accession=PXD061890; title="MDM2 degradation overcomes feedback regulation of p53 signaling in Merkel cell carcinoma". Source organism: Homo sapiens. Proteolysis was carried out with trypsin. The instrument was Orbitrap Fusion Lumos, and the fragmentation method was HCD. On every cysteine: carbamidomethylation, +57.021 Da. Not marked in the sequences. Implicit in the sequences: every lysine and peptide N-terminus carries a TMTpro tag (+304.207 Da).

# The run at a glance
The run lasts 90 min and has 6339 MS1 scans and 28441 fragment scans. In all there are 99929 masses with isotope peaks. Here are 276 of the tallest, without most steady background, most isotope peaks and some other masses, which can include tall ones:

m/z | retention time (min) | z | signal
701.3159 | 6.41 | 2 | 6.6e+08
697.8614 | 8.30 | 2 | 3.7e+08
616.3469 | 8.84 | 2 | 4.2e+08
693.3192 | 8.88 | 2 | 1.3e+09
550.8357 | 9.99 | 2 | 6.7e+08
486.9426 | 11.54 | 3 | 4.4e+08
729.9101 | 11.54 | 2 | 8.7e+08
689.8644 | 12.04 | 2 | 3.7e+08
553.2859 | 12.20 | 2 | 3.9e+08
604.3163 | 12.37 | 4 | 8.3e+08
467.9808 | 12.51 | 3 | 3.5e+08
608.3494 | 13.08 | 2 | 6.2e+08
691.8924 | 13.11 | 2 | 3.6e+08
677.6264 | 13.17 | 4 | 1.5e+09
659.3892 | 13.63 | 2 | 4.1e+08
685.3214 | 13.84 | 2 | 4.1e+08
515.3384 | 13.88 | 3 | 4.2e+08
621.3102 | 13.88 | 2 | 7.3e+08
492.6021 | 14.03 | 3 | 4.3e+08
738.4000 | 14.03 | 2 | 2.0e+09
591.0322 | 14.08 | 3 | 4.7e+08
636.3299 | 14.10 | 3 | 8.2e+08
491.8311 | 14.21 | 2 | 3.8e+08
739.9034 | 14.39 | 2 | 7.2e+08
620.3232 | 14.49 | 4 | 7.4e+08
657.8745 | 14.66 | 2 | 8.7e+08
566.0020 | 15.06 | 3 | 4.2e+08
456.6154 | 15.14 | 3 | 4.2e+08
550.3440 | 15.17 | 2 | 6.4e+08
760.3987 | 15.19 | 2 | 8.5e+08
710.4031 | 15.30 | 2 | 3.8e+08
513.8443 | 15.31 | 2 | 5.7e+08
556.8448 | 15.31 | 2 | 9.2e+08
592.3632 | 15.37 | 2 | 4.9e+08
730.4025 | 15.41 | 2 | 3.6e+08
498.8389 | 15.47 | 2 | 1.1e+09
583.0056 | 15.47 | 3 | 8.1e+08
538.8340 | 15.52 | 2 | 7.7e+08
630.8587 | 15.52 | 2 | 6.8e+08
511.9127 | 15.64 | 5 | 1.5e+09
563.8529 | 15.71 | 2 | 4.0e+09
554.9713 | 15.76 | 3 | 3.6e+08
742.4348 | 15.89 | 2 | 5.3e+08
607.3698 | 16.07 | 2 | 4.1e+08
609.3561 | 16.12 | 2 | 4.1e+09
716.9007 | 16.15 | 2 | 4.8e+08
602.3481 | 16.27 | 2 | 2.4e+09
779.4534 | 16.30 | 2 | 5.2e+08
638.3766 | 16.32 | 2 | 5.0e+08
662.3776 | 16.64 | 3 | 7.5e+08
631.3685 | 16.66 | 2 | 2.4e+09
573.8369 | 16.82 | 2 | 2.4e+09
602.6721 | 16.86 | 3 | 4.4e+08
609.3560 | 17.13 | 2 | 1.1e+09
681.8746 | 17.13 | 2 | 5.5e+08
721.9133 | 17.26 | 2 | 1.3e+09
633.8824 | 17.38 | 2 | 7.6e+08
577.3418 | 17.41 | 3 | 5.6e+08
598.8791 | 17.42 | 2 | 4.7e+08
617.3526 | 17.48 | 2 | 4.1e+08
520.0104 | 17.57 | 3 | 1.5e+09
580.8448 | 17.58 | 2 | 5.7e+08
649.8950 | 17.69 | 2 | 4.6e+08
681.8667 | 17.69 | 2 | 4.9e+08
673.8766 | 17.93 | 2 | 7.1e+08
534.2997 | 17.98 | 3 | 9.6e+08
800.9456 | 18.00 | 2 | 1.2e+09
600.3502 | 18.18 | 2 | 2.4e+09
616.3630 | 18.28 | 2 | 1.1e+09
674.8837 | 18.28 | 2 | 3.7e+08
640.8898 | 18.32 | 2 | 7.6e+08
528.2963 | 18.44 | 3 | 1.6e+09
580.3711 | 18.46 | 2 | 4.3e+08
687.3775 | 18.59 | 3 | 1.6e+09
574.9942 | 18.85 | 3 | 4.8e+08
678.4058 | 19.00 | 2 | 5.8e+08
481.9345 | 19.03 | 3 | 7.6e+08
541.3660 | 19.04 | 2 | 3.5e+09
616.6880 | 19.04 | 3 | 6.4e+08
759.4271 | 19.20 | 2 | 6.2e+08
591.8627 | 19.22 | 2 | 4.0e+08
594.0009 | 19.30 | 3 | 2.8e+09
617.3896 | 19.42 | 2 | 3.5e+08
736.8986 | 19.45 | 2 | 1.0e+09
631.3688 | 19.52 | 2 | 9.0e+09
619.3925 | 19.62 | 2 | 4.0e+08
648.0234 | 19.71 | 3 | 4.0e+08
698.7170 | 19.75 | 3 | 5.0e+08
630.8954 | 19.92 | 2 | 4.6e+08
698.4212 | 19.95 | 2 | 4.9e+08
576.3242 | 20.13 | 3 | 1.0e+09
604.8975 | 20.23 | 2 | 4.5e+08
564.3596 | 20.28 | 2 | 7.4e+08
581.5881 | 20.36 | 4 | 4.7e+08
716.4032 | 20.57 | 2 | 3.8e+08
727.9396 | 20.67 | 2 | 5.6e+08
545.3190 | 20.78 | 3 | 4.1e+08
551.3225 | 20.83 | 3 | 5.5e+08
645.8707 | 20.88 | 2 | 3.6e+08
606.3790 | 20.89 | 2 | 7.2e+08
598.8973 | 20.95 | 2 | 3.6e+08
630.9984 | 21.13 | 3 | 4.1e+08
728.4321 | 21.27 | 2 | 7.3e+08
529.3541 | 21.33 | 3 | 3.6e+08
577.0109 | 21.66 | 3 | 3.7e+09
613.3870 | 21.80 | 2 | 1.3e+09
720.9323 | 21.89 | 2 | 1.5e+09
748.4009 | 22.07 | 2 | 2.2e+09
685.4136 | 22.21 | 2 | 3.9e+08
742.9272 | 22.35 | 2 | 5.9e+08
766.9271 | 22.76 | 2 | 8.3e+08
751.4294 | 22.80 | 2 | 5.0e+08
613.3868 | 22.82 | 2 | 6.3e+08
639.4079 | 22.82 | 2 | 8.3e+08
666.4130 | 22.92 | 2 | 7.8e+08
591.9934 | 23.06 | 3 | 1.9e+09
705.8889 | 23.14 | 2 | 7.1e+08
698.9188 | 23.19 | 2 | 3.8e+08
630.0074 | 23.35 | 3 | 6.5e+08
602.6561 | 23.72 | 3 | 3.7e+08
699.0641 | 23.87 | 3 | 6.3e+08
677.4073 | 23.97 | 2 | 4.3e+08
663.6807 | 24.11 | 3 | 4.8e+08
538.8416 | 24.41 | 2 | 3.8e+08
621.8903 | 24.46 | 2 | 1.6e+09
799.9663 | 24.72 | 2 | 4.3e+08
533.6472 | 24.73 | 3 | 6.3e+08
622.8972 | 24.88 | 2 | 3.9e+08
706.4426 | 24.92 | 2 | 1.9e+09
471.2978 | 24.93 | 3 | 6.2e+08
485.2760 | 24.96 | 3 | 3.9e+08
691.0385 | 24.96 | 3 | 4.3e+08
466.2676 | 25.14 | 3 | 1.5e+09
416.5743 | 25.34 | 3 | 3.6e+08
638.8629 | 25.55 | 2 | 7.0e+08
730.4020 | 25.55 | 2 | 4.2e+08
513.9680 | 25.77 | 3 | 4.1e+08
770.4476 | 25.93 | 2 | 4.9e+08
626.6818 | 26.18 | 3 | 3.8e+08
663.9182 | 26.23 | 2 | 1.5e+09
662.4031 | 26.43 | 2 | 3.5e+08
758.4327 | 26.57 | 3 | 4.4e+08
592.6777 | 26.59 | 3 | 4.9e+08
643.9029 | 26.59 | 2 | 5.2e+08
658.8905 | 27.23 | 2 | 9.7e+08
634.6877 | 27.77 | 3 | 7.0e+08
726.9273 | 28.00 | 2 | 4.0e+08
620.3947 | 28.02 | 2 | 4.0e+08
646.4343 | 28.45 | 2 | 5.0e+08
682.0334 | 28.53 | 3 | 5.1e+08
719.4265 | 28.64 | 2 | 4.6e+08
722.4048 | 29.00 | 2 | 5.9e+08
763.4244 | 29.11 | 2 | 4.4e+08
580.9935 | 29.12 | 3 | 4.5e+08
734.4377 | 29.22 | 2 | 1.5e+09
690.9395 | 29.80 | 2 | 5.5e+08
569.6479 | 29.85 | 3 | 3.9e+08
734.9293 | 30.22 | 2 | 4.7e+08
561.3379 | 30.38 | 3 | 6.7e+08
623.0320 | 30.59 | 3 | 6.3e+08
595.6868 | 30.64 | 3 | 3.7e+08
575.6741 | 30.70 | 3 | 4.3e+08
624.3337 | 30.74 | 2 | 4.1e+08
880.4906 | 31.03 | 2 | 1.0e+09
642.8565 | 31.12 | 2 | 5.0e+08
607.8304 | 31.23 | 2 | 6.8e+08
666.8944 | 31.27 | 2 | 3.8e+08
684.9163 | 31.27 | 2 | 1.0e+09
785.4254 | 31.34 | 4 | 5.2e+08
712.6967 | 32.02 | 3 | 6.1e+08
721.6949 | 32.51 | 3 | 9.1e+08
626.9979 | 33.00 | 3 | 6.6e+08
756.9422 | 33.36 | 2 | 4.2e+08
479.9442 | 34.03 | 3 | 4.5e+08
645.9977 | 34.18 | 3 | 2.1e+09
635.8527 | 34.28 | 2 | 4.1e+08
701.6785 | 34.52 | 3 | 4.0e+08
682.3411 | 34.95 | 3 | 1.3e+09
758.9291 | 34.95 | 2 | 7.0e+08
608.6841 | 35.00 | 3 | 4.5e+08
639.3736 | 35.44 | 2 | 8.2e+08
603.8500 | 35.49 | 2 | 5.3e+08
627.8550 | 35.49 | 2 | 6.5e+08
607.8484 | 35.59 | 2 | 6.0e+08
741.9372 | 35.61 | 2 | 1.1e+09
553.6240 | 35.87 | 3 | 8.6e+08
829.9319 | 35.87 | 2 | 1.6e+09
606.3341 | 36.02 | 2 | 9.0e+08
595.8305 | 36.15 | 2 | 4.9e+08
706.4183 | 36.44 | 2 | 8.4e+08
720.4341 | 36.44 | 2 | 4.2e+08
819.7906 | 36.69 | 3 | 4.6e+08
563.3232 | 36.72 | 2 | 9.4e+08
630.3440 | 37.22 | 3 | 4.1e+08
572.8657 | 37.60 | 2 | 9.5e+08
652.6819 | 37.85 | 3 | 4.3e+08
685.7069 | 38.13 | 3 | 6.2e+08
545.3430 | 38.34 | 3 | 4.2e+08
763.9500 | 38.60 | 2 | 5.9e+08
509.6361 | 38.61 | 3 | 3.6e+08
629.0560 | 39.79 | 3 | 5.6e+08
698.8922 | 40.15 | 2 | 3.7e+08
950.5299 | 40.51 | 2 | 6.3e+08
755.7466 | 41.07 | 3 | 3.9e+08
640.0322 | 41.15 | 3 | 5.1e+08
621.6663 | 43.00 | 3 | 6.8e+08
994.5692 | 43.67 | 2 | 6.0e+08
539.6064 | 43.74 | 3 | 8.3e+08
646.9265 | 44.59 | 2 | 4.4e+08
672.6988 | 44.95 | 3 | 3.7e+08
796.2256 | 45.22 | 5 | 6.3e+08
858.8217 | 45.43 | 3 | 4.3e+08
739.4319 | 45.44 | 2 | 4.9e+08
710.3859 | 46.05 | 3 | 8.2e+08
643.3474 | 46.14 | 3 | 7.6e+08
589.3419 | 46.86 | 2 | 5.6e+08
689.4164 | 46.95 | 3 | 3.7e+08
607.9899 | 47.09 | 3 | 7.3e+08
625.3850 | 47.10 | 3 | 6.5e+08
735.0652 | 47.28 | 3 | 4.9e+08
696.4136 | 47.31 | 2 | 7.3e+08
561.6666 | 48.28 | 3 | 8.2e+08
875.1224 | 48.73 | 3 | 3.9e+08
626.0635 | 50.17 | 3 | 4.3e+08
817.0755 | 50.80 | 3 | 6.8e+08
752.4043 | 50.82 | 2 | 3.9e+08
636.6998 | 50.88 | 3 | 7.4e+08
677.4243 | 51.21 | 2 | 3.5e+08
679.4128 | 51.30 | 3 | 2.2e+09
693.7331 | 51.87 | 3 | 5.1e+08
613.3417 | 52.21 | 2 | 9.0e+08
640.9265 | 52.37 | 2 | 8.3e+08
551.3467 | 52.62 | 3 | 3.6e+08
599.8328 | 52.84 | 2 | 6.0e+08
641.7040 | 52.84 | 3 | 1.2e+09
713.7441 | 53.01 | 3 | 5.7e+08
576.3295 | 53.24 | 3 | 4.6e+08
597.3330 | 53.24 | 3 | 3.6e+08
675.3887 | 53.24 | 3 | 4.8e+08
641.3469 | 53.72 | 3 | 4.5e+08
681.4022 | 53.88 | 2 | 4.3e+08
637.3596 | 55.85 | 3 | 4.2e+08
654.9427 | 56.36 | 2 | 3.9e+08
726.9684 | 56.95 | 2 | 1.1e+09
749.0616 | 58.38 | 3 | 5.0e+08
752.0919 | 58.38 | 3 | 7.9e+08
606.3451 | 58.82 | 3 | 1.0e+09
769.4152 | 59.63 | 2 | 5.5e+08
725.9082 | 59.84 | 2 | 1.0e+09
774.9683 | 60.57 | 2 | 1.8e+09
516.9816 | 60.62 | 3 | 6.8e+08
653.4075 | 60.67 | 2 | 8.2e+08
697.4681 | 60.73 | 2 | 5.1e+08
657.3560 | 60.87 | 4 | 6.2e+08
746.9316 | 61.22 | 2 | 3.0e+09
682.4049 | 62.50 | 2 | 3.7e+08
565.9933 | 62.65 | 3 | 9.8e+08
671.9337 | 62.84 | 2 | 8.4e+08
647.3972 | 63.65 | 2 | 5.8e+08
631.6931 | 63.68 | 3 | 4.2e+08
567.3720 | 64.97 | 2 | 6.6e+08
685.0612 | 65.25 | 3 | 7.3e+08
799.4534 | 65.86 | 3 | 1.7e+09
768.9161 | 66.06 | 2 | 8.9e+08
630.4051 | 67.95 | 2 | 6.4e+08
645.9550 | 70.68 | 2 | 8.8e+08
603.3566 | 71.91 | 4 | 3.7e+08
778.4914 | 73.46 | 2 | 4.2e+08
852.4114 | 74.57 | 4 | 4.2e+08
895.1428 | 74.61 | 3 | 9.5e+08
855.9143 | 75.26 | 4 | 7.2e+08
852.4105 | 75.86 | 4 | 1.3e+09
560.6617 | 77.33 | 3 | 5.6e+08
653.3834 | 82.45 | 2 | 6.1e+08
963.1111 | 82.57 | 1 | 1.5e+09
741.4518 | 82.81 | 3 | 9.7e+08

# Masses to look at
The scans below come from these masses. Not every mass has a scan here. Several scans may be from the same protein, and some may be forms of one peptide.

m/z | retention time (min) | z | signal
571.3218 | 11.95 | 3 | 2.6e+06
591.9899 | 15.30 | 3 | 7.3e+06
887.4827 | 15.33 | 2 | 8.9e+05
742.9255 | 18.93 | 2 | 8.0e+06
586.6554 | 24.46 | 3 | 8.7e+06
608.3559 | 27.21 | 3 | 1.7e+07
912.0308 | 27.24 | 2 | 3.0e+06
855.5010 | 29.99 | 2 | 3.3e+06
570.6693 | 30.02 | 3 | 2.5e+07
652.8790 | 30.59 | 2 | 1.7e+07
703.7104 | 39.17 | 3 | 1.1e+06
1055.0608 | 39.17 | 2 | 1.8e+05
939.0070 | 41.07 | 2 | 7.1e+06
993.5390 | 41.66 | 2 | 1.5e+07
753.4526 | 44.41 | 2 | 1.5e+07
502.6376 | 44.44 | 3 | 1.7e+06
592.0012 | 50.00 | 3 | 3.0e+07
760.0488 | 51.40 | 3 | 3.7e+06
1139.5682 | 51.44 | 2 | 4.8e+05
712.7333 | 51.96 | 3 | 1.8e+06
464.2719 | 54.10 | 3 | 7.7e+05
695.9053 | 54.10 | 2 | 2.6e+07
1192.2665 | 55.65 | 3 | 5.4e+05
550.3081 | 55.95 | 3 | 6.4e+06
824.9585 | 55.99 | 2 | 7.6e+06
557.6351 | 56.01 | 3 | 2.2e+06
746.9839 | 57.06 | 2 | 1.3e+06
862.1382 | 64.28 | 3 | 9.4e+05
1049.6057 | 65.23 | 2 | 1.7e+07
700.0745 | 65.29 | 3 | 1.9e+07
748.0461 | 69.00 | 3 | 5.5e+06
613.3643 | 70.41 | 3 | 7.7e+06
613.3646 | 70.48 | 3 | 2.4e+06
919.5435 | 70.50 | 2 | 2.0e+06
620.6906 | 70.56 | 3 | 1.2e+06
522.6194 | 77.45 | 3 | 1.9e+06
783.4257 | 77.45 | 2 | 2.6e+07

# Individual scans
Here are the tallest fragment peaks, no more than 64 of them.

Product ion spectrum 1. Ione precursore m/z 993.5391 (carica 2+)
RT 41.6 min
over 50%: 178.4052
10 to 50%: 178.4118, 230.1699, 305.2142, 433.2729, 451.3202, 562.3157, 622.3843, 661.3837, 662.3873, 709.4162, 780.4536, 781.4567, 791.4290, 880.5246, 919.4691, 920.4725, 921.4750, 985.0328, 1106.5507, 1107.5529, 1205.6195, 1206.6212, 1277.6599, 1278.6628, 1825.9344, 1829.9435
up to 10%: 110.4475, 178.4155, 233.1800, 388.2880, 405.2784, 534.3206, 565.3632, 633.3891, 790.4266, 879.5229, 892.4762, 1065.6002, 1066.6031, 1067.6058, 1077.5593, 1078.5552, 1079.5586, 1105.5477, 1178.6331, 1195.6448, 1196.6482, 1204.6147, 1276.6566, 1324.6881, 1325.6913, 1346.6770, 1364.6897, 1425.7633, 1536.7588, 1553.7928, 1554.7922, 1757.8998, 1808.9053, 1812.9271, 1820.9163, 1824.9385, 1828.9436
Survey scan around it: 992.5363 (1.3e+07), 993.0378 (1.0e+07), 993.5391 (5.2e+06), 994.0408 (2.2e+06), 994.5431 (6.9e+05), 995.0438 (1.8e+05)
Peaks accounted for: no assignments
Match: unidentified

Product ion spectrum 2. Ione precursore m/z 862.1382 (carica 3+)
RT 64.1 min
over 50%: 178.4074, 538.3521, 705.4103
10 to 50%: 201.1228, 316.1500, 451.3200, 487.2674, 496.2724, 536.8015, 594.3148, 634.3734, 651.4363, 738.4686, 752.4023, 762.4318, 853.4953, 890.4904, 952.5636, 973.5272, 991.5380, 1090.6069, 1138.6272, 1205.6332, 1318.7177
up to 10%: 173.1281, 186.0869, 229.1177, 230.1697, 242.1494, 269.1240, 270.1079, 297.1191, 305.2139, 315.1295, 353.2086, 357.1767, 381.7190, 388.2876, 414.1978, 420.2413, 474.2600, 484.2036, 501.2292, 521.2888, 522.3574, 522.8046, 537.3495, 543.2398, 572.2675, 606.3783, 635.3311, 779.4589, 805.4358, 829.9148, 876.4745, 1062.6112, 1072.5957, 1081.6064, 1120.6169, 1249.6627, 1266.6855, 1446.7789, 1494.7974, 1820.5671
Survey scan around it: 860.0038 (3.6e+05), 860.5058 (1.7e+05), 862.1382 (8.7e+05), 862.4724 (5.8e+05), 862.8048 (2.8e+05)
Peaks accounted for:
451.3200 → y1
538.3521 → y2
651.4363 → y3
738.4686 → y4
853.4953 → y5
952.5636 → y6
1081.6064 → y7
1138.6272 → y8
1266.6855 → y9
1494.7974 → y11
420.2413 → b1
521.2888 → b2
634.3734 → b3
705.4103 → b4
762.4318 → b5
890.4904 → b6
991.5380 → b7
1090.6069 → b8
1205.6332 → b9
1318.7177 → b10
1446.7789 → b11
1120.6169 → y8-18
1249.6627 → y9-17
973.5272 → b7-18
1072.5957 → b8-18
606.3783 → a3
1062.6112 → a8
173.1281 → int. TV-28
186.0869 → int. GQ
201.1228 → int. TV
229.1177 → int. DL
242.1494 → int. LQ
297.1191 → int. QGE-18
315.1295 → int. QGE
316.1500 → int. TVD
357.1767 → int. DLQ
414.1978 → int. DLQG
305.2139 → tag ion
Match: DTLAGQTVDLQGEVDSLSK
Est. probability: 0.99
Source protein: Centrosome-associated protein CEP250 (CEP250, Q9BV73)

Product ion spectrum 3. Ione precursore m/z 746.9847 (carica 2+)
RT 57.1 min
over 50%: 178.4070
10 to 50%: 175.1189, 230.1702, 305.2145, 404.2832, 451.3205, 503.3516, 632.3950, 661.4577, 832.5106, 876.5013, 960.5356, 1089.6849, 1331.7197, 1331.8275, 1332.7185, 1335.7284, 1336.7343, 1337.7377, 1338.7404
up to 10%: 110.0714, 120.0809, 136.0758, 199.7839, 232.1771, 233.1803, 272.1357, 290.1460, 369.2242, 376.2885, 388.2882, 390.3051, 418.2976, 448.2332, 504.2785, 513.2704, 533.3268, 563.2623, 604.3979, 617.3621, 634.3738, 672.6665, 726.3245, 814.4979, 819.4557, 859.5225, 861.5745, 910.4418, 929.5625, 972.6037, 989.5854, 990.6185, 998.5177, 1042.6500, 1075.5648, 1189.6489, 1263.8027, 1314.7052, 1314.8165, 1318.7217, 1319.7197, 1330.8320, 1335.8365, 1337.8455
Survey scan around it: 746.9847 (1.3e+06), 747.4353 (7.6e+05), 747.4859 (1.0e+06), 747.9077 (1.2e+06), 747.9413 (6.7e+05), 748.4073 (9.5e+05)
Peaks accounted for:
451.3205 → y1
661.4577 → y3
861.5745 → y5
990.6185 → y6
1089.6849 → y7
404.2832 → b1
503.3516 → b2
632.3950 → b3
832.5106 → b5
929.5625 → b6
1042.6500 → b7
972.6037 → y6-18
814.4979 → b5-18
376.2885 → a1
604.3979 → a3
305.2145 → tag ion
Match: VVELSPLK
Est. probability: 0.99
Source protein: Histone-lysine N-methyltransferase, H3 lysine-79 specific (DOT1L, Q8TEK3)
Probable second peptide in the scan: IDTIEIITDR, 2+, precursor 746.93. Ions: y1 175.1189, y2 290.1460, y4 504.2785, b2 533.3268, y5 617.3621, b3 634.3738, b5 876.5013, y8 960.5356, b6 989.5854, y9 1075.5648

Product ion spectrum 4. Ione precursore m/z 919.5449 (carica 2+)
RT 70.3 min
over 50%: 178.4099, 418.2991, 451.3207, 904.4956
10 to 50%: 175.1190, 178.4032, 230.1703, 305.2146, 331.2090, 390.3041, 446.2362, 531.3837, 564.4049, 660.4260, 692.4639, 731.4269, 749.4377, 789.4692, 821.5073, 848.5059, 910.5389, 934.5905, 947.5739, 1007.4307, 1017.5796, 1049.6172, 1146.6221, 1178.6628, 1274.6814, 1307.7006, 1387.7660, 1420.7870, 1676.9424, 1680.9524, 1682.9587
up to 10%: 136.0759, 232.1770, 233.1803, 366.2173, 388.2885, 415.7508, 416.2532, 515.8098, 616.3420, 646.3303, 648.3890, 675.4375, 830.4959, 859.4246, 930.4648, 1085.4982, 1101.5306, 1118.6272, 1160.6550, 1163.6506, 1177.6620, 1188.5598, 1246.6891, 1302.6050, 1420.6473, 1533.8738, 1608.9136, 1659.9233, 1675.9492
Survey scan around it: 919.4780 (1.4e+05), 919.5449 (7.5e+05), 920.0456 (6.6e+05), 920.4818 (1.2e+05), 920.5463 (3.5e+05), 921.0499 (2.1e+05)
Peaks accounted for:
451.3207 → y1
564.4049 → y2
692.4639 → y3
821.5073 → y4
934.5905 → y5
1049.6172 → y6
1178.6628 → y7
1307.7006 → y8
1420.7870 → y9
418.2991 → b1
531.3837 → b2
660.4260 → b3
789.4692 → b4
904.4956 → b5
1017.5796 → b6
1146.6221 → b7
1274.6814 → b8
1387.7660 → b9
675.4375 → y3-17
1160.6550 → y7-18
390.3041 → a1
1118.6272 → a7
1246.6891 → a8
910.5389 → precursor-18^2
305.2146 → tag ion
Match: ILEEDLEQIK
Est. probability: 0.99
Source protein: Centrosome-associated protein CEP250 (CEP250, Q9BV73)

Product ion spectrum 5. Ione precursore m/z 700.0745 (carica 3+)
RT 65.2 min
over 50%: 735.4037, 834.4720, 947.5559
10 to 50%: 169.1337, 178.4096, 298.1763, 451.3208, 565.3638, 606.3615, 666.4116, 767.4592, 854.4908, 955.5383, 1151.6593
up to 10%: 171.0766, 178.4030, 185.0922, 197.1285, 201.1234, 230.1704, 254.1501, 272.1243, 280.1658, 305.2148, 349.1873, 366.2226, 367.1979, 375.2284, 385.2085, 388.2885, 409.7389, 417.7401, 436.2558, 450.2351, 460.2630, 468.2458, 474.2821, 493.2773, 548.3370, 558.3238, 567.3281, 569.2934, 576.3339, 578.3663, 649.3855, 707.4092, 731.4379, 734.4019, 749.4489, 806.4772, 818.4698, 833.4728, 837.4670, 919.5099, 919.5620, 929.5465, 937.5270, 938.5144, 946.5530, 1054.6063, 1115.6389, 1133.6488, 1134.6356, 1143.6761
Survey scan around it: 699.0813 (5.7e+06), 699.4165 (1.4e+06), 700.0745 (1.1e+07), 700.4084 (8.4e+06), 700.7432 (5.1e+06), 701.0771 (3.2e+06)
Peaks accounted for:
451.3208 → y1
565.3638 → y2
666.4116 → y3
767.4592 → y4
854.4908 → y5
955.5383 → y6
1054.6063 → y7
1151.6593 → y8
576.3339 → y8^2
436.2558 → b1
493.2773 → b2
606.3615 → b3
735.4037 → b4
834.4720 → b5
947.5559 → b6
1143.6761 → b8
548.3370 → y2-17
649.3855 → y3-17
749.4489 → y4-18
375.2284 → y4-18^2
837.4670 → y5-17
937.5270 → y6-18
938.5144 → y6-17
1133.6488 → y8-18
1134.6356 → y8-17
567.3281 → y8-18^2
929.5465 → b6-18
578.3663 → a3
707.4092 → a4
806.4772 → a5
919.5620 → a6
169.1337 → int. PV-28
197.1285 → int. PV
201.1234 → int. VT
280.1658 → int. PVT-18
298.1763 → int. PVT
385.2085 → int. PVTS
305.2148 → tag ion
Match: MGLEVIPVTSTTNK
Est. probability: 0.99
Source protein: Pre-mRNA 3'-end-processing factor FIP1 (FIP1L1, Q6UN15)

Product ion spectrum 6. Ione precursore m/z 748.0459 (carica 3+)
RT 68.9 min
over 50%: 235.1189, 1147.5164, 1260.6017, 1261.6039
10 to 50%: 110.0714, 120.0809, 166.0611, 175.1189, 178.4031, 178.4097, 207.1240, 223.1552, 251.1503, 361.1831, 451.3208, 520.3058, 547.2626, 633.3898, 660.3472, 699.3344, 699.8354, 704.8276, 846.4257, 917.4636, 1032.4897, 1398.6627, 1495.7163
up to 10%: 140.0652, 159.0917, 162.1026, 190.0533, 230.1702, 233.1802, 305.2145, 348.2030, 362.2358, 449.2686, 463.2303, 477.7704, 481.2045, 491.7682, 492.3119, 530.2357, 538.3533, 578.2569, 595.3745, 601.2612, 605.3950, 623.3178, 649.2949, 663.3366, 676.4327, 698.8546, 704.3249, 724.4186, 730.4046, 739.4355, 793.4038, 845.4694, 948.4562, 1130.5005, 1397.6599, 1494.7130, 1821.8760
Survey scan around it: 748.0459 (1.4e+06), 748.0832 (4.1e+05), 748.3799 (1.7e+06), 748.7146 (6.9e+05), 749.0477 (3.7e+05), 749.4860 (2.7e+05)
Peaks accounted for:
175.1189 → y1
361.1831 → y3
547.2626 → y4
660.3472 → y5
846.4257 → y6
917.4636 → y7
1032.4897 → y8
1147.5164 → y9
1260.6017 → y10
1397.6599 → y11
699.3344 → y11^2
1494.7130 → y12
362.2358 → b1
449.2686 → b2
520.3058 → b3
633.3898 → b4
845.4694 → b6
491.7682 → b7^2
663.3366 → b10^2
698.8546 → b11^2
530.2357 → y4-17
1130.5005 → y9-17
730.4046 → b5-18
492.3119 → a3
605.3950 → a4
207.1240 → int. PH-28
223.1552 → int. HL-28
235.1189 → int. PH
251.1503 → int. HL
348.2030 → int. PHL
463.2303 → int. IDPH
481.2045 → int. HLDD
578.2569 → int. PHLDD
649.2949 → int. PHLDDA
110.0714 → imm H
159.0917 → imm W
305.2145 → tag ion
699.8354 → y11^2+i
1261.6039 → y10+i
1398.6627 → y11+i
Match: GSAIDPHLDDAWLWGER
Est. probability: 0.99
Source protein: Alpha-ketoglutarate-dependent dioxygenase alkB homolog 4 (ALKBH4, Q9NXW9)

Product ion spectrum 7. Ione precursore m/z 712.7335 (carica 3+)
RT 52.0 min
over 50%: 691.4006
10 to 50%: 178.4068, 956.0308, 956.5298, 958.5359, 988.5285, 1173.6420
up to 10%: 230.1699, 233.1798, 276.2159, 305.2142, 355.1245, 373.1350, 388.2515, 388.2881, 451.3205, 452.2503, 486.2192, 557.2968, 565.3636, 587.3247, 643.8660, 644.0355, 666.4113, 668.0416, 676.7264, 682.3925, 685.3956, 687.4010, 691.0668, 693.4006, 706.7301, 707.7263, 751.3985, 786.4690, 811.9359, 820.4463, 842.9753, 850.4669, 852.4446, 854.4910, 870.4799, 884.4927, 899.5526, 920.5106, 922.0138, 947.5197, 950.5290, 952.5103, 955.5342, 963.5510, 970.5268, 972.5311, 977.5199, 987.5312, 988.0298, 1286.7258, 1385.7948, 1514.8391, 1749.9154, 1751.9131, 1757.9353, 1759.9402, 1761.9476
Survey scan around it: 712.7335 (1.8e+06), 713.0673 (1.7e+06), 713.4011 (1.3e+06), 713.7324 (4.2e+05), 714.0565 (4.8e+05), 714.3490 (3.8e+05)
Peaks accounted for: no assignments
Match: no confident match

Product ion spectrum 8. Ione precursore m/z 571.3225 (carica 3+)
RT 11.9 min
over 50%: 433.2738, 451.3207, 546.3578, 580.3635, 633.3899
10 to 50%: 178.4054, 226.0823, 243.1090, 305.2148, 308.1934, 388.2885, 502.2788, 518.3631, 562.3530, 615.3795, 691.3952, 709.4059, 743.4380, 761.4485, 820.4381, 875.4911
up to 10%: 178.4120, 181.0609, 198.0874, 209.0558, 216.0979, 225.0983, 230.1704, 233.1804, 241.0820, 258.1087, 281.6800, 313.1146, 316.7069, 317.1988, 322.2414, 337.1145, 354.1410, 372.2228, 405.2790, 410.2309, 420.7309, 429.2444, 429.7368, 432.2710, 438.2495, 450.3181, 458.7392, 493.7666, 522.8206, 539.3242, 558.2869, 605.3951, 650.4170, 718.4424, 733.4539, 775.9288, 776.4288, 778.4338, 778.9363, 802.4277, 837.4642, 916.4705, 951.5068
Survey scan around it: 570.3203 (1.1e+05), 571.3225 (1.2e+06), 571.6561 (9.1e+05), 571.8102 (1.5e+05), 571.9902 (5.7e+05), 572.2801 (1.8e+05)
Peaks accounted for:
451.3207 → y1
580.3635 → y2
709.4059 → y3
837.4642 → y4
951.5068 → y5
433.2738 → b1
546.3578 → b2
633.3899 → b3
761.4485 → b4
875.4911 → b5
562.3530 → y2-18
281.6800 → y2-18^2
691.3952 → y3-18
820.4381 → y4-17
410.2309 → y4-18^2
615.3795 → b3-18
743.4380 → b4-18
405.2790 → a1
518.3631 → a2
605.3951 → a3
733.4539 → a4
198.0874 → int. SQ-18
216.0979 → int. SQ
243.1090 → int. QN
258.1087 → int. QE
305.2148 → tag ion
Match: QLSQNQEEK
Est. probability: 0.99
Source protein: Centrosome-associated protein CEP250 (CEP250, Q9BV73)

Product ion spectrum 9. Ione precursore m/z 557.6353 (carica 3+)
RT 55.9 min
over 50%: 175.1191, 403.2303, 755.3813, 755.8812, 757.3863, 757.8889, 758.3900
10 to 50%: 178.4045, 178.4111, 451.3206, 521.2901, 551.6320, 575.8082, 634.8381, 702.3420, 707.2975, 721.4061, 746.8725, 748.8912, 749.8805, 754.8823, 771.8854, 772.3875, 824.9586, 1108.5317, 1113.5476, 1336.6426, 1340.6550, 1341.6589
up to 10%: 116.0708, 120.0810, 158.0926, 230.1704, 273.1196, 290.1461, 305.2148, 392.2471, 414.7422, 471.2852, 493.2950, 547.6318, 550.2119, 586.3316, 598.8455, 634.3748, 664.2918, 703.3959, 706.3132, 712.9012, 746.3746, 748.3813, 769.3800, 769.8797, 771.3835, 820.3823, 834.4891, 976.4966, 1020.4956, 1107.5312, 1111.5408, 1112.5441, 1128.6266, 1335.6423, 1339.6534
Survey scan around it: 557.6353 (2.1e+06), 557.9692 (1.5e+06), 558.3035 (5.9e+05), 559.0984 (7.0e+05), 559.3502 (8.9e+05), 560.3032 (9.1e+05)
Peaks accounted for: no assignments
Match: no reliable match

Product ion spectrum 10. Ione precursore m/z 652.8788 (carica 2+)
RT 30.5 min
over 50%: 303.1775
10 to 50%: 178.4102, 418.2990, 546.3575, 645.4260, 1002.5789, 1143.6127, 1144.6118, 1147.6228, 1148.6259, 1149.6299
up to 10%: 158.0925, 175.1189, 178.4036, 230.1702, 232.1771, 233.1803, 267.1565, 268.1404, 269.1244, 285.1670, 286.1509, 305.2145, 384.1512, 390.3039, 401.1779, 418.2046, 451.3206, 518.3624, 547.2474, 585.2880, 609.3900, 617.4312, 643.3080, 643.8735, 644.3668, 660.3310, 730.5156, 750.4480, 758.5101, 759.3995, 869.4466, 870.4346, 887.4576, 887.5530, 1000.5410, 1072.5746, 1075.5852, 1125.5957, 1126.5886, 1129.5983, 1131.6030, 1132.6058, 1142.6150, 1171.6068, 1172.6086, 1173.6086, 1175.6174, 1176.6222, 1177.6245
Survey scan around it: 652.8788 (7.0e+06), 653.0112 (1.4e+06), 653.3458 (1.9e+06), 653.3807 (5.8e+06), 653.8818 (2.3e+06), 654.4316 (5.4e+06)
Peaks accounted for:
175.1189 → y1
303.1775 → y2
418.2046 → y3
547.2474 → y4
660.3310 → y5
759.3995 → y6
887.4576 → y7
418.2990 → b1
546.3575 → b2
645.4260 → b3
758.5101 → b4
887.5530 → b5
1002.5789 → b6
158.0925 → y1-17
285.1670 → y2-18
286.1509 → y2-17
401.1779 → y3-17
643.3080 → y5-17
869.4466 → y7-18
870.4346 → y7-17
390.3039 → a1
518.3624 → a2
617.4312 → a3
730.5156 → a4
643.8735 → precursor-18^2
644.3668 → precursor-17^2
305.2145 → tag ion
Match: IQVLEDQR
Est. probability: 0.99
Source protein: Centrosome-associated protein CEP250 (CEP250, Q9BV73)

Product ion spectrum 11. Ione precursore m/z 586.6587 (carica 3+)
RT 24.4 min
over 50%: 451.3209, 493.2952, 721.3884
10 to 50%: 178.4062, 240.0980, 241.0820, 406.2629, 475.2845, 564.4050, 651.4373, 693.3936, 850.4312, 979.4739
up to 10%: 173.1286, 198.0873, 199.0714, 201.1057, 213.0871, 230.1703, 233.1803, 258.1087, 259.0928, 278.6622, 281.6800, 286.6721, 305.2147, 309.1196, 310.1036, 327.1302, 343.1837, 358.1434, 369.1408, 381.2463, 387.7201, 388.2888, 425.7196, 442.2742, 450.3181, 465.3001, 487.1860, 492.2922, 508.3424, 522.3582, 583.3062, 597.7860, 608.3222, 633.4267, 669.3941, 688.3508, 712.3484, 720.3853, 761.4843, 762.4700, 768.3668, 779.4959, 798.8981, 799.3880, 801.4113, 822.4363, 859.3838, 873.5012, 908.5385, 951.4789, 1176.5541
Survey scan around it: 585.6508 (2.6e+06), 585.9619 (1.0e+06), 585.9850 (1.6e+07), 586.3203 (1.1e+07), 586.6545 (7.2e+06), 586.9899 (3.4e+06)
Peaks accounted for:
451.3209 → y1
564.4050 → y2
651.4373 → y3
779.4959 → y4
908.5385 → y5
406.2629 → b1
493.2952 → b2
721.3884 → b4
850.4312 → b5
979.4739 → b6
633.4267 → y3-18
761.4843 → y4-18
762.4700 → y4-17
381.2463 → y4-18^2
475.2845 → b2-18
1176.5541 → b8-18
465.3001 → a2
693.3936 → a4
822.4363 → a5
951.4789 → a6
240.0980 → int. EQ-18
241.0820 → int. EE-18
258.1087 → int. EQ
259.0928 → int. EE
358.1434 → int. PME
487.1860 → int. PMEE
305.2147 → tag ion
Match: TSPMEEQSLK
Est. probability: 0.99
Source protein: Centrosome-associated protein CEP250 (CEP250, Q9BV73)

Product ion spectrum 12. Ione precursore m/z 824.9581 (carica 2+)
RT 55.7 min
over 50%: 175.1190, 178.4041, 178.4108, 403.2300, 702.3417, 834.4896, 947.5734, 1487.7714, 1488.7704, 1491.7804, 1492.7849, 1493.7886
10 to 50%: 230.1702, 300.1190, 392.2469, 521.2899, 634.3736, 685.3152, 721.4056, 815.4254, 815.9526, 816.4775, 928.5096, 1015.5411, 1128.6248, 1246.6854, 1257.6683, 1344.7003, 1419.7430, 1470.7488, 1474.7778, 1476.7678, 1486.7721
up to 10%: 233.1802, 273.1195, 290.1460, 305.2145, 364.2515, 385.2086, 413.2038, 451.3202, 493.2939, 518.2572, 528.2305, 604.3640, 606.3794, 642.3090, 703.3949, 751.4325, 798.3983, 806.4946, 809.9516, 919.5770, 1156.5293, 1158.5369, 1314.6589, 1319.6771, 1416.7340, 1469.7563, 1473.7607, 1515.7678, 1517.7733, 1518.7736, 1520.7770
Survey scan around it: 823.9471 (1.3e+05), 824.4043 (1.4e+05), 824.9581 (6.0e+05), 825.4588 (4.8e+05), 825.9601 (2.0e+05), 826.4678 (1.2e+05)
Peaks accounted for:
175.1190 → y1
290.1460 → y2
403.2300 → y3
518.2572 → y4
702.3417 → y6
815.4254 → y7
928.5096 → y8
1015.5411 → y9
1128.6248 → y10
1257.6683 → y11
392.2469 → b1
521.2899 → b2
634.3736 → b3
721.4056 → b4
834.4896 → b5
947.5734 → b6
1246.6854 → b9
273.1195 → y2-17
685.3152 → y6-17
798.3983 → y7-17
703.3949 → b4-18
816.4775 → b5-18
364.2515 → a1
493.2939 → a2
606.3794 → a3
806.4946 → a5
919.5770 → a6
815.9526 → precursor-18^2
300.1190 → int. PSD
413.2038 → int. LPSD
528.2305 → int. PSDID
305.2145 → tag ion
Match: SEISLLPSDIDR
Est. probability: 0.99
Source protein: Glycerol-3-phosphate dehydrogenase, mitochondrial (GPD2, P43304)

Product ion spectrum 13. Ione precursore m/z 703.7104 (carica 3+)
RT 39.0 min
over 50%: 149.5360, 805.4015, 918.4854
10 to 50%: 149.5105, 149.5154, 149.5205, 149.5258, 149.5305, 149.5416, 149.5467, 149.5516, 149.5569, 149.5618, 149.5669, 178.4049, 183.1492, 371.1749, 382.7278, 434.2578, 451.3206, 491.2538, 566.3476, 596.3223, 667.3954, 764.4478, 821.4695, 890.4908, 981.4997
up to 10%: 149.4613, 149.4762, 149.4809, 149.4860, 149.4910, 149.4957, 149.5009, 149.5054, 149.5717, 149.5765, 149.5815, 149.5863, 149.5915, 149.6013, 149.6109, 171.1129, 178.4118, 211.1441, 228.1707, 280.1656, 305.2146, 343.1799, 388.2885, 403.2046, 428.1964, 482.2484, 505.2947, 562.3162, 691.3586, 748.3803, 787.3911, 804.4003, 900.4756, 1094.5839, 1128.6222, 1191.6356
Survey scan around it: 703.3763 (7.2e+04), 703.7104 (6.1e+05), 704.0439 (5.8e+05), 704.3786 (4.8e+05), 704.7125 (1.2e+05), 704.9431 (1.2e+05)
Peaks accounted for:
451.3206 → y1
566.3476 → y2
667.3954 → y3
764.4478 → y4
382.7278 → y4^2
821.4695 → y5
981.4997 → y6
491.2538 → y6^2
1094.5839 → y7
1191.6356 → y8
596.3223 → y8^2
434.2578 → b1
505.2947 → b2
562.3162 → b3
691.3586 → b4
748.3803 → b5
805.4015 → b6
918.4854 → b7
1128.6222 → b9
482.2484 → y6-18^2
787.3911 → b6-18
900.4756 → b7-18
890.4908 → a7
171.1129 → int. GL
183.1492 → int. LP-28
211.1441 → int. LP
371.1749 → int. PLC
428.1964 → int. PLCG
305.2146 → tag ion
Match: EAGEGGLPLCGPTDK
Est. probability: 0.99
Source protein: Histone-lysine N-methyltransferase, H3 lysine-79 specific (DOT1L, Q8TEK3)

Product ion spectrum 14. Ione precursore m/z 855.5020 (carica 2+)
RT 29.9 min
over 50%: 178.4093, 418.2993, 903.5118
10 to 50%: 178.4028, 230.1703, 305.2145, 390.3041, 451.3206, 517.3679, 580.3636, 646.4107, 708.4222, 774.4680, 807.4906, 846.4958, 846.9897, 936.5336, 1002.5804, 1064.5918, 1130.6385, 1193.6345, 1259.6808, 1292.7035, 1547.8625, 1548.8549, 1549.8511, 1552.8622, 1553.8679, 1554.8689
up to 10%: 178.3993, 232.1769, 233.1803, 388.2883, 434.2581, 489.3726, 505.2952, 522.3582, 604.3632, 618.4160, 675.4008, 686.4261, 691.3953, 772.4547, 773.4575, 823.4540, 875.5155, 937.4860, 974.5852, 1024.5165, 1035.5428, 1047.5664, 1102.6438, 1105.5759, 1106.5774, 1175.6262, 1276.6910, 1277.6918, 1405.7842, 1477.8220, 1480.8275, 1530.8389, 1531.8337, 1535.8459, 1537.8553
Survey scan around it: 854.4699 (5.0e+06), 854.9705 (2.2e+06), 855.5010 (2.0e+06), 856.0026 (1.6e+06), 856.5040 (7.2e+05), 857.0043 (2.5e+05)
Peaks accounted for:
451.3206 → y1
580.3636 → y2
708.4222 → y3
807.4906 → y4
936.5336 → y5
1064.5918 → y6
1193.6345 → y7
1292.7035 → y8
418.2993 → b1
517.3679 → b2
646.4107 → b3
774.4680 → b4
903.5118 → b5
1002.5804 → b6
1130.6385 → b7
1259.6808 → b8
691.3953 → y3-17
1047.5664 → y6-17
1175.6262 → y7-18
390.3041 → a1
489.3726 → a2
618.4160 → a3
875.5155 → a5
974.5852 → a6
1102.6438 → a7
846.4958 → precursor-18^2
846.9897 → precursor-17^2
305.2145 → tag ion
Match: LVEQEVQEK
Est. probability: 0.99
Source protein: Centrosome-associated protein CEP250 (CEP250, Q9BV73)

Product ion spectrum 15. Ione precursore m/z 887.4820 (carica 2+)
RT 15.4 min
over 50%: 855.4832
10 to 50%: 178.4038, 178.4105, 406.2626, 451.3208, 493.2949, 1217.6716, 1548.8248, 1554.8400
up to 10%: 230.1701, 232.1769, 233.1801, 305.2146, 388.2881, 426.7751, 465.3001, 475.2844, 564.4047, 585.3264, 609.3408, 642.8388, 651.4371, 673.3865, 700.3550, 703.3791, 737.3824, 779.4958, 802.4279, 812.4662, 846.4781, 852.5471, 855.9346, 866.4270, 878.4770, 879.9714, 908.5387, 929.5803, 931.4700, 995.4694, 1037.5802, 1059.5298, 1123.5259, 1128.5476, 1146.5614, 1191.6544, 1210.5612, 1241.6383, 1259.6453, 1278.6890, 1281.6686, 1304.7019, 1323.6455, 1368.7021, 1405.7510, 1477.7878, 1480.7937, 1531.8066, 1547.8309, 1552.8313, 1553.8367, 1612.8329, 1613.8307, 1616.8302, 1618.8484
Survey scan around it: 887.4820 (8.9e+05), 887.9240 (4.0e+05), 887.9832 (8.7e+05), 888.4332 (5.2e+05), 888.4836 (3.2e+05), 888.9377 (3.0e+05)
Compared with scan 11, the neutral mass is about 16.00 Da heavier. The peaks in common include that scan's b1, b2, y1, y2, y3, y4 and y5. Shifted by that mass: that scan's b4 to 737.3824, b5 to 866.4270, b6 to 995.4694.
Peaks accounted for:
451.3208 → y1
564.4047 → y2
651.4371 → y3
779.4958 → y4
908.5387 → y5
1037.5802 → y6
1281.6686 → y8
1368.7021 → y9
406.2626 → b1
493.2949 → b2
737.3824 → b4
866.4270 → b5
995.4694 → b6
1123.5259 → b7
1210.5612 → b8
1323.6455 → b9
1217.6716 → y8-64
1304.7019 → y9-64
475.2844 → b2-18
673.3865 → b4-64
802.4279 → b5-64
931.4700 → b6-64
1059.5298 → b7-64
1146.5614 → b8-64
1259.6453 → b9-64
465.3001 → a2
855.4832 → precursor-64^2
878.4770 → precursor-18^2
305.2146 → tag ion
Match: TSPM[Oxidation]EEQSLK
Est. probability: 0.99
Source protein: Centrosome-associated protein CEP250 (CEP250, Q9BV73)

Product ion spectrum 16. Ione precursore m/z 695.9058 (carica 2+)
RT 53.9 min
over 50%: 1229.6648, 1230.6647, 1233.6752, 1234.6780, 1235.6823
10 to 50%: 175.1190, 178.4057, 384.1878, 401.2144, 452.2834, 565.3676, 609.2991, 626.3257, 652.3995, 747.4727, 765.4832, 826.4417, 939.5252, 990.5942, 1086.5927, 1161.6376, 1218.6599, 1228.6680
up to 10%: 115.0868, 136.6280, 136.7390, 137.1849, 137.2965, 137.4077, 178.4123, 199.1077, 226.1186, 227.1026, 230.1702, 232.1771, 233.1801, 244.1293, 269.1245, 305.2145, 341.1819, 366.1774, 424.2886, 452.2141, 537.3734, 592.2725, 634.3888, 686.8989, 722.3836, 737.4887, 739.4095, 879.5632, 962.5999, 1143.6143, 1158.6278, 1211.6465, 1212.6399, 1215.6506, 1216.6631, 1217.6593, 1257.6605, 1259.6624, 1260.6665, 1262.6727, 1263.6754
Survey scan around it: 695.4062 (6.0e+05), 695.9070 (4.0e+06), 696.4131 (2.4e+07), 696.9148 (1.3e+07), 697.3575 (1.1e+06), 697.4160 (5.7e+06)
Peaks accounted for:
175.1190 → y1
401.2144 → y3
626.3257 → y5
739.4095 → y6
826.4417 → y7
939.5252 → y8
452.2834 → b1
565.3676 → b2
652.3995 → b3
765.4832 → b4
990.5942 → b6
384.1878 → y3-17
609.2991 → y5-17
722.3836 → y6-17
634.3888 → b3-18
747.4727 → b4-18
424.2886 → a1
537.3734 → a2
737.4887 → a4
962.5999 → a6
686.8989 → precursor-18^2
452.2141 → int. PQPE
305.2145 → tag ion
Match: FLSLPQPER
Est. probability: 0.99
Source protein: DNA-binding protein SATB1 (SATB1, Q01826)

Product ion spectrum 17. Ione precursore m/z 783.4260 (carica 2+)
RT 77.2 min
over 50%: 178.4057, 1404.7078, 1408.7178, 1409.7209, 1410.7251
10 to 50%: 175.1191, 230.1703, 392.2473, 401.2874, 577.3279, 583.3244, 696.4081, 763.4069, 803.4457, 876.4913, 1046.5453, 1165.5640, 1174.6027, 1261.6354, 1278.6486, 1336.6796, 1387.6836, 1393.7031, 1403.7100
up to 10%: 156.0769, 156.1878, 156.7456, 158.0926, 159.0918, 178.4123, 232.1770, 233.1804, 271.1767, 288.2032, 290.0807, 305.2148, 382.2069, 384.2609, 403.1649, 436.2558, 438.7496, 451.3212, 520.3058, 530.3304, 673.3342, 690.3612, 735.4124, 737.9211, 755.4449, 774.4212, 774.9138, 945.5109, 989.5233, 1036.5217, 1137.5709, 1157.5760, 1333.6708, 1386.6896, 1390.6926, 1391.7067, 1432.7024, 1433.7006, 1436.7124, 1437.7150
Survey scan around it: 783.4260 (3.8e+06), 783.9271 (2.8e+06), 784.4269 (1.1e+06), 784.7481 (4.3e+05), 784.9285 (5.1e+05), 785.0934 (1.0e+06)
Peaks accounted for:
175.1191 → y1
288.2032 → y2
401.2874 → y3
530.3304 → y4
690.3612 → y5
803.4457 → y6
989.5233 → y7
1046.5453 → y8
1174.6027 → y9
392.2473 → b1
520.3058 → b2
577.3279 → b3
763.4069 → b4
876.4913 → b5
1036.5217 → b6
1165.5640 → b7
1278.6486 → b8
158.0926 → y1-17
271.1767 → y2-17
384.2609 → y3-17
673.3342 → y5-17
1157.5760 → y9-17
735.4124 → a4
1137.5709 → a7
774.4212 → precursor-18^2
774.9138 → precursor-17^2
403.1649 → int. LCE
159.0918 → imm W
305.2148 → tag ion
Match: SQGWLCELLR
Est. probability: 0.99
Source protein: DNA-binding protein SATB1 (SATB1, Q01826) (or a close relative)

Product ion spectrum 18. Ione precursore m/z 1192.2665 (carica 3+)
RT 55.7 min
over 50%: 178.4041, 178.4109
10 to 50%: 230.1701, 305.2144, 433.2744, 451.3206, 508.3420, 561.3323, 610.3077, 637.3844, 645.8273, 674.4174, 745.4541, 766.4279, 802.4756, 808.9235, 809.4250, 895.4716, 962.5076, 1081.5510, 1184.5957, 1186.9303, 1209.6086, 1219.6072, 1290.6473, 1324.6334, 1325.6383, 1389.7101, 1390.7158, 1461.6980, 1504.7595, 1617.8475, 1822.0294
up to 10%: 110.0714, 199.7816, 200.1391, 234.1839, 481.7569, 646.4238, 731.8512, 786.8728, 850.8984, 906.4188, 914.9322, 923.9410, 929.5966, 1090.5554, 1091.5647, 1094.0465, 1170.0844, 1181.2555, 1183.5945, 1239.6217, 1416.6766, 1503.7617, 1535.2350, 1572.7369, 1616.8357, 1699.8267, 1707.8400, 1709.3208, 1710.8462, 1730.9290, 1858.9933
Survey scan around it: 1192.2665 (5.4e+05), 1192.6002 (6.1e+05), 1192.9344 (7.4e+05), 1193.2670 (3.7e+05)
Peaks accounted for:
451.3206 → y1
508.3420 → y2
637.3844 → y3
766.4279 → y4
895.4716 → y5
1081.5510 → y6
1209.6086 → y7
1324.6334 → y8
1461.6980 → y9
433.2744 → b1
561.3323 → b2
674.4174 → b3
745.4541 → b4
802.4756 → b5
962.5076 → b6
1090.5554 → b7
1219.6072 → b8
1290.6473 → b9
1389.7101 → b10
1503.7617 → b11
1616.8357 → b12
1183.5945 → b18^2
1572.7369 → y10-17
786.8728 → y10-17^2
850.8984 → y11-17^2
914.9322 → y12-17^2
1170.0844 → y17-17^2
646.4238 → a3
110.0714 → imm H
305.2144 → tag ion
1091.5647 → b7+i
1325.6383 → y8+i
1390.7158 → b10+i
1617.8475 → b12+i
Match: QQLAGCQEAVNLLQQQHDQWEEEGK
Est. probability: 0.99
Source protein: Centrosome-associated protein CEP250 (CEP250, Q9BV73)

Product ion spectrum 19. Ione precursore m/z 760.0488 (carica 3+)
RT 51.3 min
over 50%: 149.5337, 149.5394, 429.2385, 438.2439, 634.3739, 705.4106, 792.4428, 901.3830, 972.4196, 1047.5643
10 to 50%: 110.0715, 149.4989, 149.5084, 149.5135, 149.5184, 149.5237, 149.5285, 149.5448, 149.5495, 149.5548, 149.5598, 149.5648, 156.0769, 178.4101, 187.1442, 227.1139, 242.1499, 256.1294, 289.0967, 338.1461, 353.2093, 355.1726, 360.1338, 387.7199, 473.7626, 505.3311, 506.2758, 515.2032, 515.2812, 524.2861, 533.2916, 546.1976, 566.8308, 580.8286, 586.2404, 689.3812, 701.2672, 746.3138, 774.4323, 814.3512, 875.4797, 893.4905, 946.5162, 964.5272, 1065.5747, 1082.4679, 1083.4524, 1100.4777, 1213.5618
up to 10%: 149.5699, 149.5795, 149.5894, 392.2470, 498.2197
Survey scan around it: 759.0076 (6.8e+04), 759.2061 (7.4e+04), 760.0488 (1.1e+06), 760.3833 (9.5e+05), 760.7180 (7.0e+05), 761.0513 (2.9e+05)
Peaks accounted for:
156.0769 → y1
227.1139 → y2
355.1726 → y3
515.2032 → y4
586.2404 → y5
701.2672 → y6
814.3512 → y7
901.3830 → y8
972.4196 → y9
1100.4777 → y10
1213.5618 → y11
392.2470 → b1
505.3311 → b2
634.3739 → b3
705.4106 → b4
792.4428 → b5
893.4905 → b6
964.5272 → b7
1065.5747 → b8
338.1461 → y3-17
1082.4679 → y10-18
1083.4524 → y10-17
774.4323 → b5-18
875.4797 → b6-18
946.5162 → b7-18
1047.5643 → b8-18
242.1499 → int. LQ
289.0967 → int. CQ
360.1338 → int. ACQ
110.0715 → imm H
Match: SLEASTATLQASLDACQAH
Est. probability: 0.99
Source protein: Centrosome-associated protein CEP250 (CEP250, Q9BV73)

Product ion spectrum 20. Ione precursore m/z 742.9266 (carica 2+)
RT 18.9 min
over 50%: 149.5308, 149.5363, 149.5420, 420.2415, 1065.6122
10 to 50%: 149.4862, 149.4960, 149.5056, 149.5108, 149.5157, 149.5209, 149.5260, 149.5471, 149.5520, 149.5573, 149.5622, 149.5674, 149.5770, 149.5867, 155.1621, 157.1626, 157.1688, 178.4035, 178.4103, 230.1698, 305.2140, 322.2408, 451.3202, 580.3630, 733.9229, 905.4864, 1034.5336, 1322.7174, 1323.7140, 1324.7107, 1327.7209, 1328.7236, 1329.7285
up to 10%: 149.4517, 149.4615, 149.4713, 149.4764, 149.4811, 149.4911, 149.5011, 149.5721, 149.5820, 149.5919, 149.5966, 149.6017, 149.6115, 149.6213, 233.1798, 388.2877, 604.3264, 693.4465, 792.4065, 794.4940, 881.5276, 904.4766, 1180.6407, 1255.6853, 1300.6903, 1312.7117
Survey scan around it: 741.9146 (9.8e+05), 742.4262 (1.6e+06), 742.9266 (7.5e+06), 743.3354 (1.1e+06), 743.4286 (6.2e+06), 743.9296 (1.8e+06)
Peaks accounted for:
451.3202 → y1
580.3630 → y2
693.4465 → y3
794.4940 → y4
881.5276 → y5
1065.6122 → y7
420.2415 → b1
604.3264 → b3
792.4065 → b5
905.4864 → b6
1034.5336 → b7
733.9229 → precursor-18^2
305.2140 → tag ion
Match: DPSSTLEK
Est. probability: 0.99
Source protein: Histone-lysine N-methyltransferase, H3 lysine-79 specific (DOT1L, Q8TEK3)

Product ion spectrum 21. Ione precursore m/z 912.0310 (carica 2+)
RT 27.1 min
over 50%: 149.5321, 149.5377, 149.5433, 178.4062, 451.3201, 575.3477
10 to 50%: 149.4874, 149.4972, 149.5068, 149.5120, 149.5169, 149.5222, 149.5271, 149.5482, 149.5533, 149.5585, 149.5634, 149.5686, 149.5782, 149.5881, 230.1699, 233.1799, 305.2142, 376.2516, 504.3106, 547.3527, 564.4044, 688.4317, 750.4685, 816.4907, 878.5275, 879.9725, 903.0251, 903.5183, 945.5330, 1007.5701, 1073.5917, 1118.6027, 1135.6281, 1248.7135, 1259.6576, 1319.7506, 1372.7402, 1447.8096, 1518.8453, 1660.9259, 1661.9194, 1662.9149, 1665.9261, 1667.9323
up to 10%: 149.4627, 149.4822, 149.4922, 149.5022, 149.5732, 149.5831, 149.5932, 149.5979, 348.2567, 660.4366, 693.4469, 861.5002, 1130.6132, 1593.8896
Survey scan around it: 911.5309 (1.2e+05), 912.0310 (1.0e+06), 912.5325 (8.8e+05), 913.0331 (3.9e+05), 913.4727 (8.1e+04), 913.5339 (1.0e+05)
Peaks accounted for:
451.3201 → y1
564.4044 → y2
693.4469 → y3
750.4685 → y4
878.5275 → y5
1007.5701 → y6
1135.6281 → y7
1248.7135 → y8
1319.7506 → y9
1447.8096 → y10
376.2516 → b1
504.3106 → b2
575.3477 → b3
688.4317 → b4
816.4907 → b5
945.5330 → b6
1073.5917 → b7
1130.6132 → b8
1259.6576 → b9
1372.7402 → b10
861.5002 → y5-17
1118.6027 → y7-17
348.2567 → a1
547.3527 → a3
660.4366 → a4
903.0251 → precursor-18^2
903.5183 → precursor-17^2
305.2142 → tag ion
Match: AQALQEQGELK
Est. probability: 0.99
Source protein: Centrosome-associated protein CEP250 (CEP250, Q9BV73)

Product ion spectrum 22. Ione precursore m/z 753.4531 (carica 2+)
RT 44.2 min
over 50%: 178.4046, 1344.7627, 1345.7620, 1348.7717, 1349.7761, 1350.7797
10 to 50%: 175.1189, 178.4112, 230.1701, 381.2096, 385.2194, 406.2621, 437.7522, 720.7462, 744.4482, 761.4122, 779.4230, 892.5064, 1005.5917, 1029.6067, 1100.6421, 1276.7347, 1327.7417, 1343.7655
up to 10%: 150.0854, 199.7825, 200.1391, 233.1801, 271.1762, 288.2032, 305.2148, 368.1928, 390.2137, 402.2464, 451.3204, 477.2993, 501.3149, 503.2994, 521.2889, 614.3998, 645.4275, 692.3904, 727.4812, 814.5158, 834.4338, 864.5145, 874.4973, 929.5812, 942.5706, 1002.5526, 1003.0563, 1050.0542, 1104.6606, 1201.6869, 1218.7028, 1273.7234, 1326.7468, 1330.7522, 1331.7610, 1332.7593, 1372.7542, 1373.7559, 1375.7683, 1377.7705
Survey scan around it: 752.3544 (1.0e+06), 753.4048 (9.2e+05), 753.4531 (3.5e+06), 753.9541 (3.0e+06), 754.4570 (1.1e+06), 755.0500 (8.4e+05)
Peaks accounted for:
175.1189 → y1
288.2032 → y2
402.2464 → y3
501.3149 → y4
614.3998 → y5
727.4812 → y6
814.5158 → y7
942.5706 → y8
1029.6067 → y9
1100.6421 → y10
406.2621 → b1
477.2993 → b2
692.3904 → b4
779.4230 → b5
892.5064 → b6
1005.5917 → b7
1104.6606 → b8
1218.7028 → b9
271.1762 → y2-17
385.2194 → y3-17
761.4122 → b5-18
874.4973 → b6-18
864.5145 → a6
744.4482 → precursor-18^2
305.2148 → tag ion
Match: TASQSLLVNLR
Est. probability: 0.99
Source protein: DNA-binding protein SATB1 (SATB1, Q01826) (or a close relative)

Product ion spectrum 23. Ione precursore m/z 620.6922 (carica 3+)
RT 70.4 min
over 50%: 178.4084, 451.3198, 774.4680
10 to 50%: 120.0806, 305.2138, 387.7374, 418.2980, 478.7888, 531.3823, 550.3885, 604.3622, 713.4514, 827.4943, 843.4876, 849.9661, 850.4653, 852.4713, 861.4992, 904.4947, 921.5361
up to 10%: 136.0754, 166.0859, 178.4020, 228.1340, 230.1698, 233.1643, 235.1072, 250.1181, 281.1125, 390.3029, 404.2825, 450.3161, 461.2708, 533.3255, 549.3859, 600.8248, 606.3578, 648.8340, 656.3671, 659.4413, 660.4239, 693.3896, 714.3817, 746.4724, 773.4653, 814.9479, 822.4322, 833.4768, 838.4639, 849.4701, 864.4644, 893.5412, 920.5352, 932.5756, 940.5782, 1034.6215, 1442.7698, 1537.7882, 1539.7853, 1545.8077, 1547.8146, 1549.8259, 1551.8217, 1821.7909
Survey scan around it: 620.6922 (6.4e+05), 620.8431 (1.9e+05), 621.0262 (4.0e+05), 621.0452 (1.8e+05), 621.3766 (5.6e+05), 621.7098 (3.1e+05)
Compared with scan 4, the neutral mass is about 21.98 Da heavier. The peaks in common include scan 4's b1, b2, b3, b5 and y1. Moved by the same mass: that scan's y4 to 843.4876, y9 to 1442.7698.
Peaks accounted for:
451.3198 → y1
843.4876 → y4
478.7888 → y5^2
600.8248 → y7^2
1442.7698 → y9
418.2980 → b1
531.3823 → b2
660.4239 → b3
904.4947 → b5
390.3029 → a1
305.2138 → tag ion
Match: ILEEDLEQIK plus a sodium ion in place of a proton (+21.982 Da), site not determined
Est. probability: 0.90
Source protein: Centrosome-associated protein CEP250 (CEP250, Q9BV73)

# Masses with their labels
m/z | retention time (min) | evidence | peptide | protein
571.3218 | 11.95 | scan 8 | QLSQNQEEK | CEP250
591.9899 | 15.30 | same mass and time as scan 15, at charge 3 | TSPM[Oxidation]EEQSLK | CEP250
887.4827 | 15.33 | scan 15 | TSPM[Oxidation]EEQSLK | CEP250
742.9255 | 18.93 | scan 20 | DPSSTLEK | DOT1L
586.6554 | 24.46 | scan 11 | TSPMEEQSLK | CEP250
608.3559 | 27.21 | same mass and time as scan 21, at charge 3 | AQALQEQGELK | CEP250
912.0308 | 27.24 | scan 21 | AQALQEQGELK | CEP250
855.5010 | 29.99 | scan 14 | LVEQEVQEK | CEP250
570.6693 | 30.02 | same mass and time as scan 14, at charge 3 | LVEQEVQEK | CEP250
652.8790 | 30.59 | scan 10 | IQVLEDQR | CEP250
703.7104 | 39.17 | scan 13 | EAGEGGLPLCGPTDK | DOT1L
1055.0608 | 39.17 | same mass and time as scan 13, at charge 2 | EAGEGGLPLCGPTDK | DOT1L
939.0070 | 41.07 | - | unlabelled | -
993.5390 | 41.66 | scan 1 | unlabelled | -
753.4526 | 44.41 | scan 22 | TASQSLLVNLR | SATB1 (or a close relative)
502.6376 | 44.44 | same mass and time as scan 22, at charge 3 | TASQSLLVNLR | SATB1 (or a close relative)
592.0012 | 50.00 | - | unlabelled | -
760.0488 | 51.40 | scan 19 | SLEASTATLQASLDACQAH | CEP250
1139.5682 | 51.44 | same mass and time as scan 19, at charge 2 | SLEASTATLQASLDACQAH | CEP250
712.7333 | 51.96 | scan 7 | unlabelled | -
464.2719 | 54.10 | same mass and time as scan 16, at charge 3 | FLSLPQPER | SATB1
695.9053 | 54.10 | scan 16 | FLSLPQPER | SATB1
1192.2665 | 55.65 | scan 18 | QQLAGCQEAVNLLQQQHDQWEEEGK | CEP250
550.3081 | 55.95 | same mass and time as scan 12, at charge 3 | SEISLLPSDIDR | GPD2
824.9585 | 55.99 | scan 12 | SEISLLPSDIDR | GPD2
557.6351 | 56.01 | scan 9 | unlabelled | -
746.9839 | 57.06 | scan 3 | VVELSPLK | DOT1L
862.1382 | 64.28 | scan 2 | DTLAGQTVDLQGEVDSLSK | CEP250
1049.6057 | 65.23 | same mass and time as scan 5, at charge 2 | MGLEVIPVTSTTNK | FIP1L1
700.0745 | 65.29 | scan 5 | MGLEVIPVTSTTNK | FIP1L1
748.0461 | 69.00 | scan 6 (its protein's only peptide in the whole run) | GSAIDPHLDDAWLWGER | ALKBH4 (rests on one peptide)
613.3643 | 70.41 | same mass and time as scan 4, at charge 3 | ILEEDLEQIK | CEP250
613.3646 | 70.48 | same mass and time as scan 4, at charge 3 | ILEEDLEQIK | CEP250
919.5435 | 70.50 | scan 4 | ILEEDLEQIK | CEP250
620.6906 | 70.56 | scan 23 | ILEEDLEQIK with a sodium ion in place of a proton (+21.982 Da); the site is not settled | CEP250
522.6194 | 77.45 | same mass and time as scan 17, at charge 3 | SQGWLCELLR | SATB1 (or a close relative)
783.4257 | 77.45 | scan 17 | SQGWLCELLR | SATB1 (or a close relative)

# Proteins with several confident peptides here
- Scans 2, 4, 8, 10, 11, 14, 15, 18, 19, 21 and 23: 9 peptides of Centrosome-associated protein CEP250 (CEP250, Q9BV73). These scans cover residues 407-431, 445-463, 1028-1036, 1293-1301, 1402-1412, 1667-1674, 1680-1689, 1993-2011 and 2131-2140 of its 2442 residues.
- Scans 3, 13 and 20: 3 peptides of Histone-lysine N-methyltransferase, H3 lysine-79 specific (DOT1L, Q8TEK3). These scans cover residues 293-300, 909-916 and 1388-1402 of its 1537 residues.
- Scans 16, 17 and 22: 3 peptides of DNA-binding protein SATB1 (SATB1, Q01826). These scans cover residues 417-427, 524-533 and 555-563 of its 763 residues. 2 of the peptides could also come from a close relative.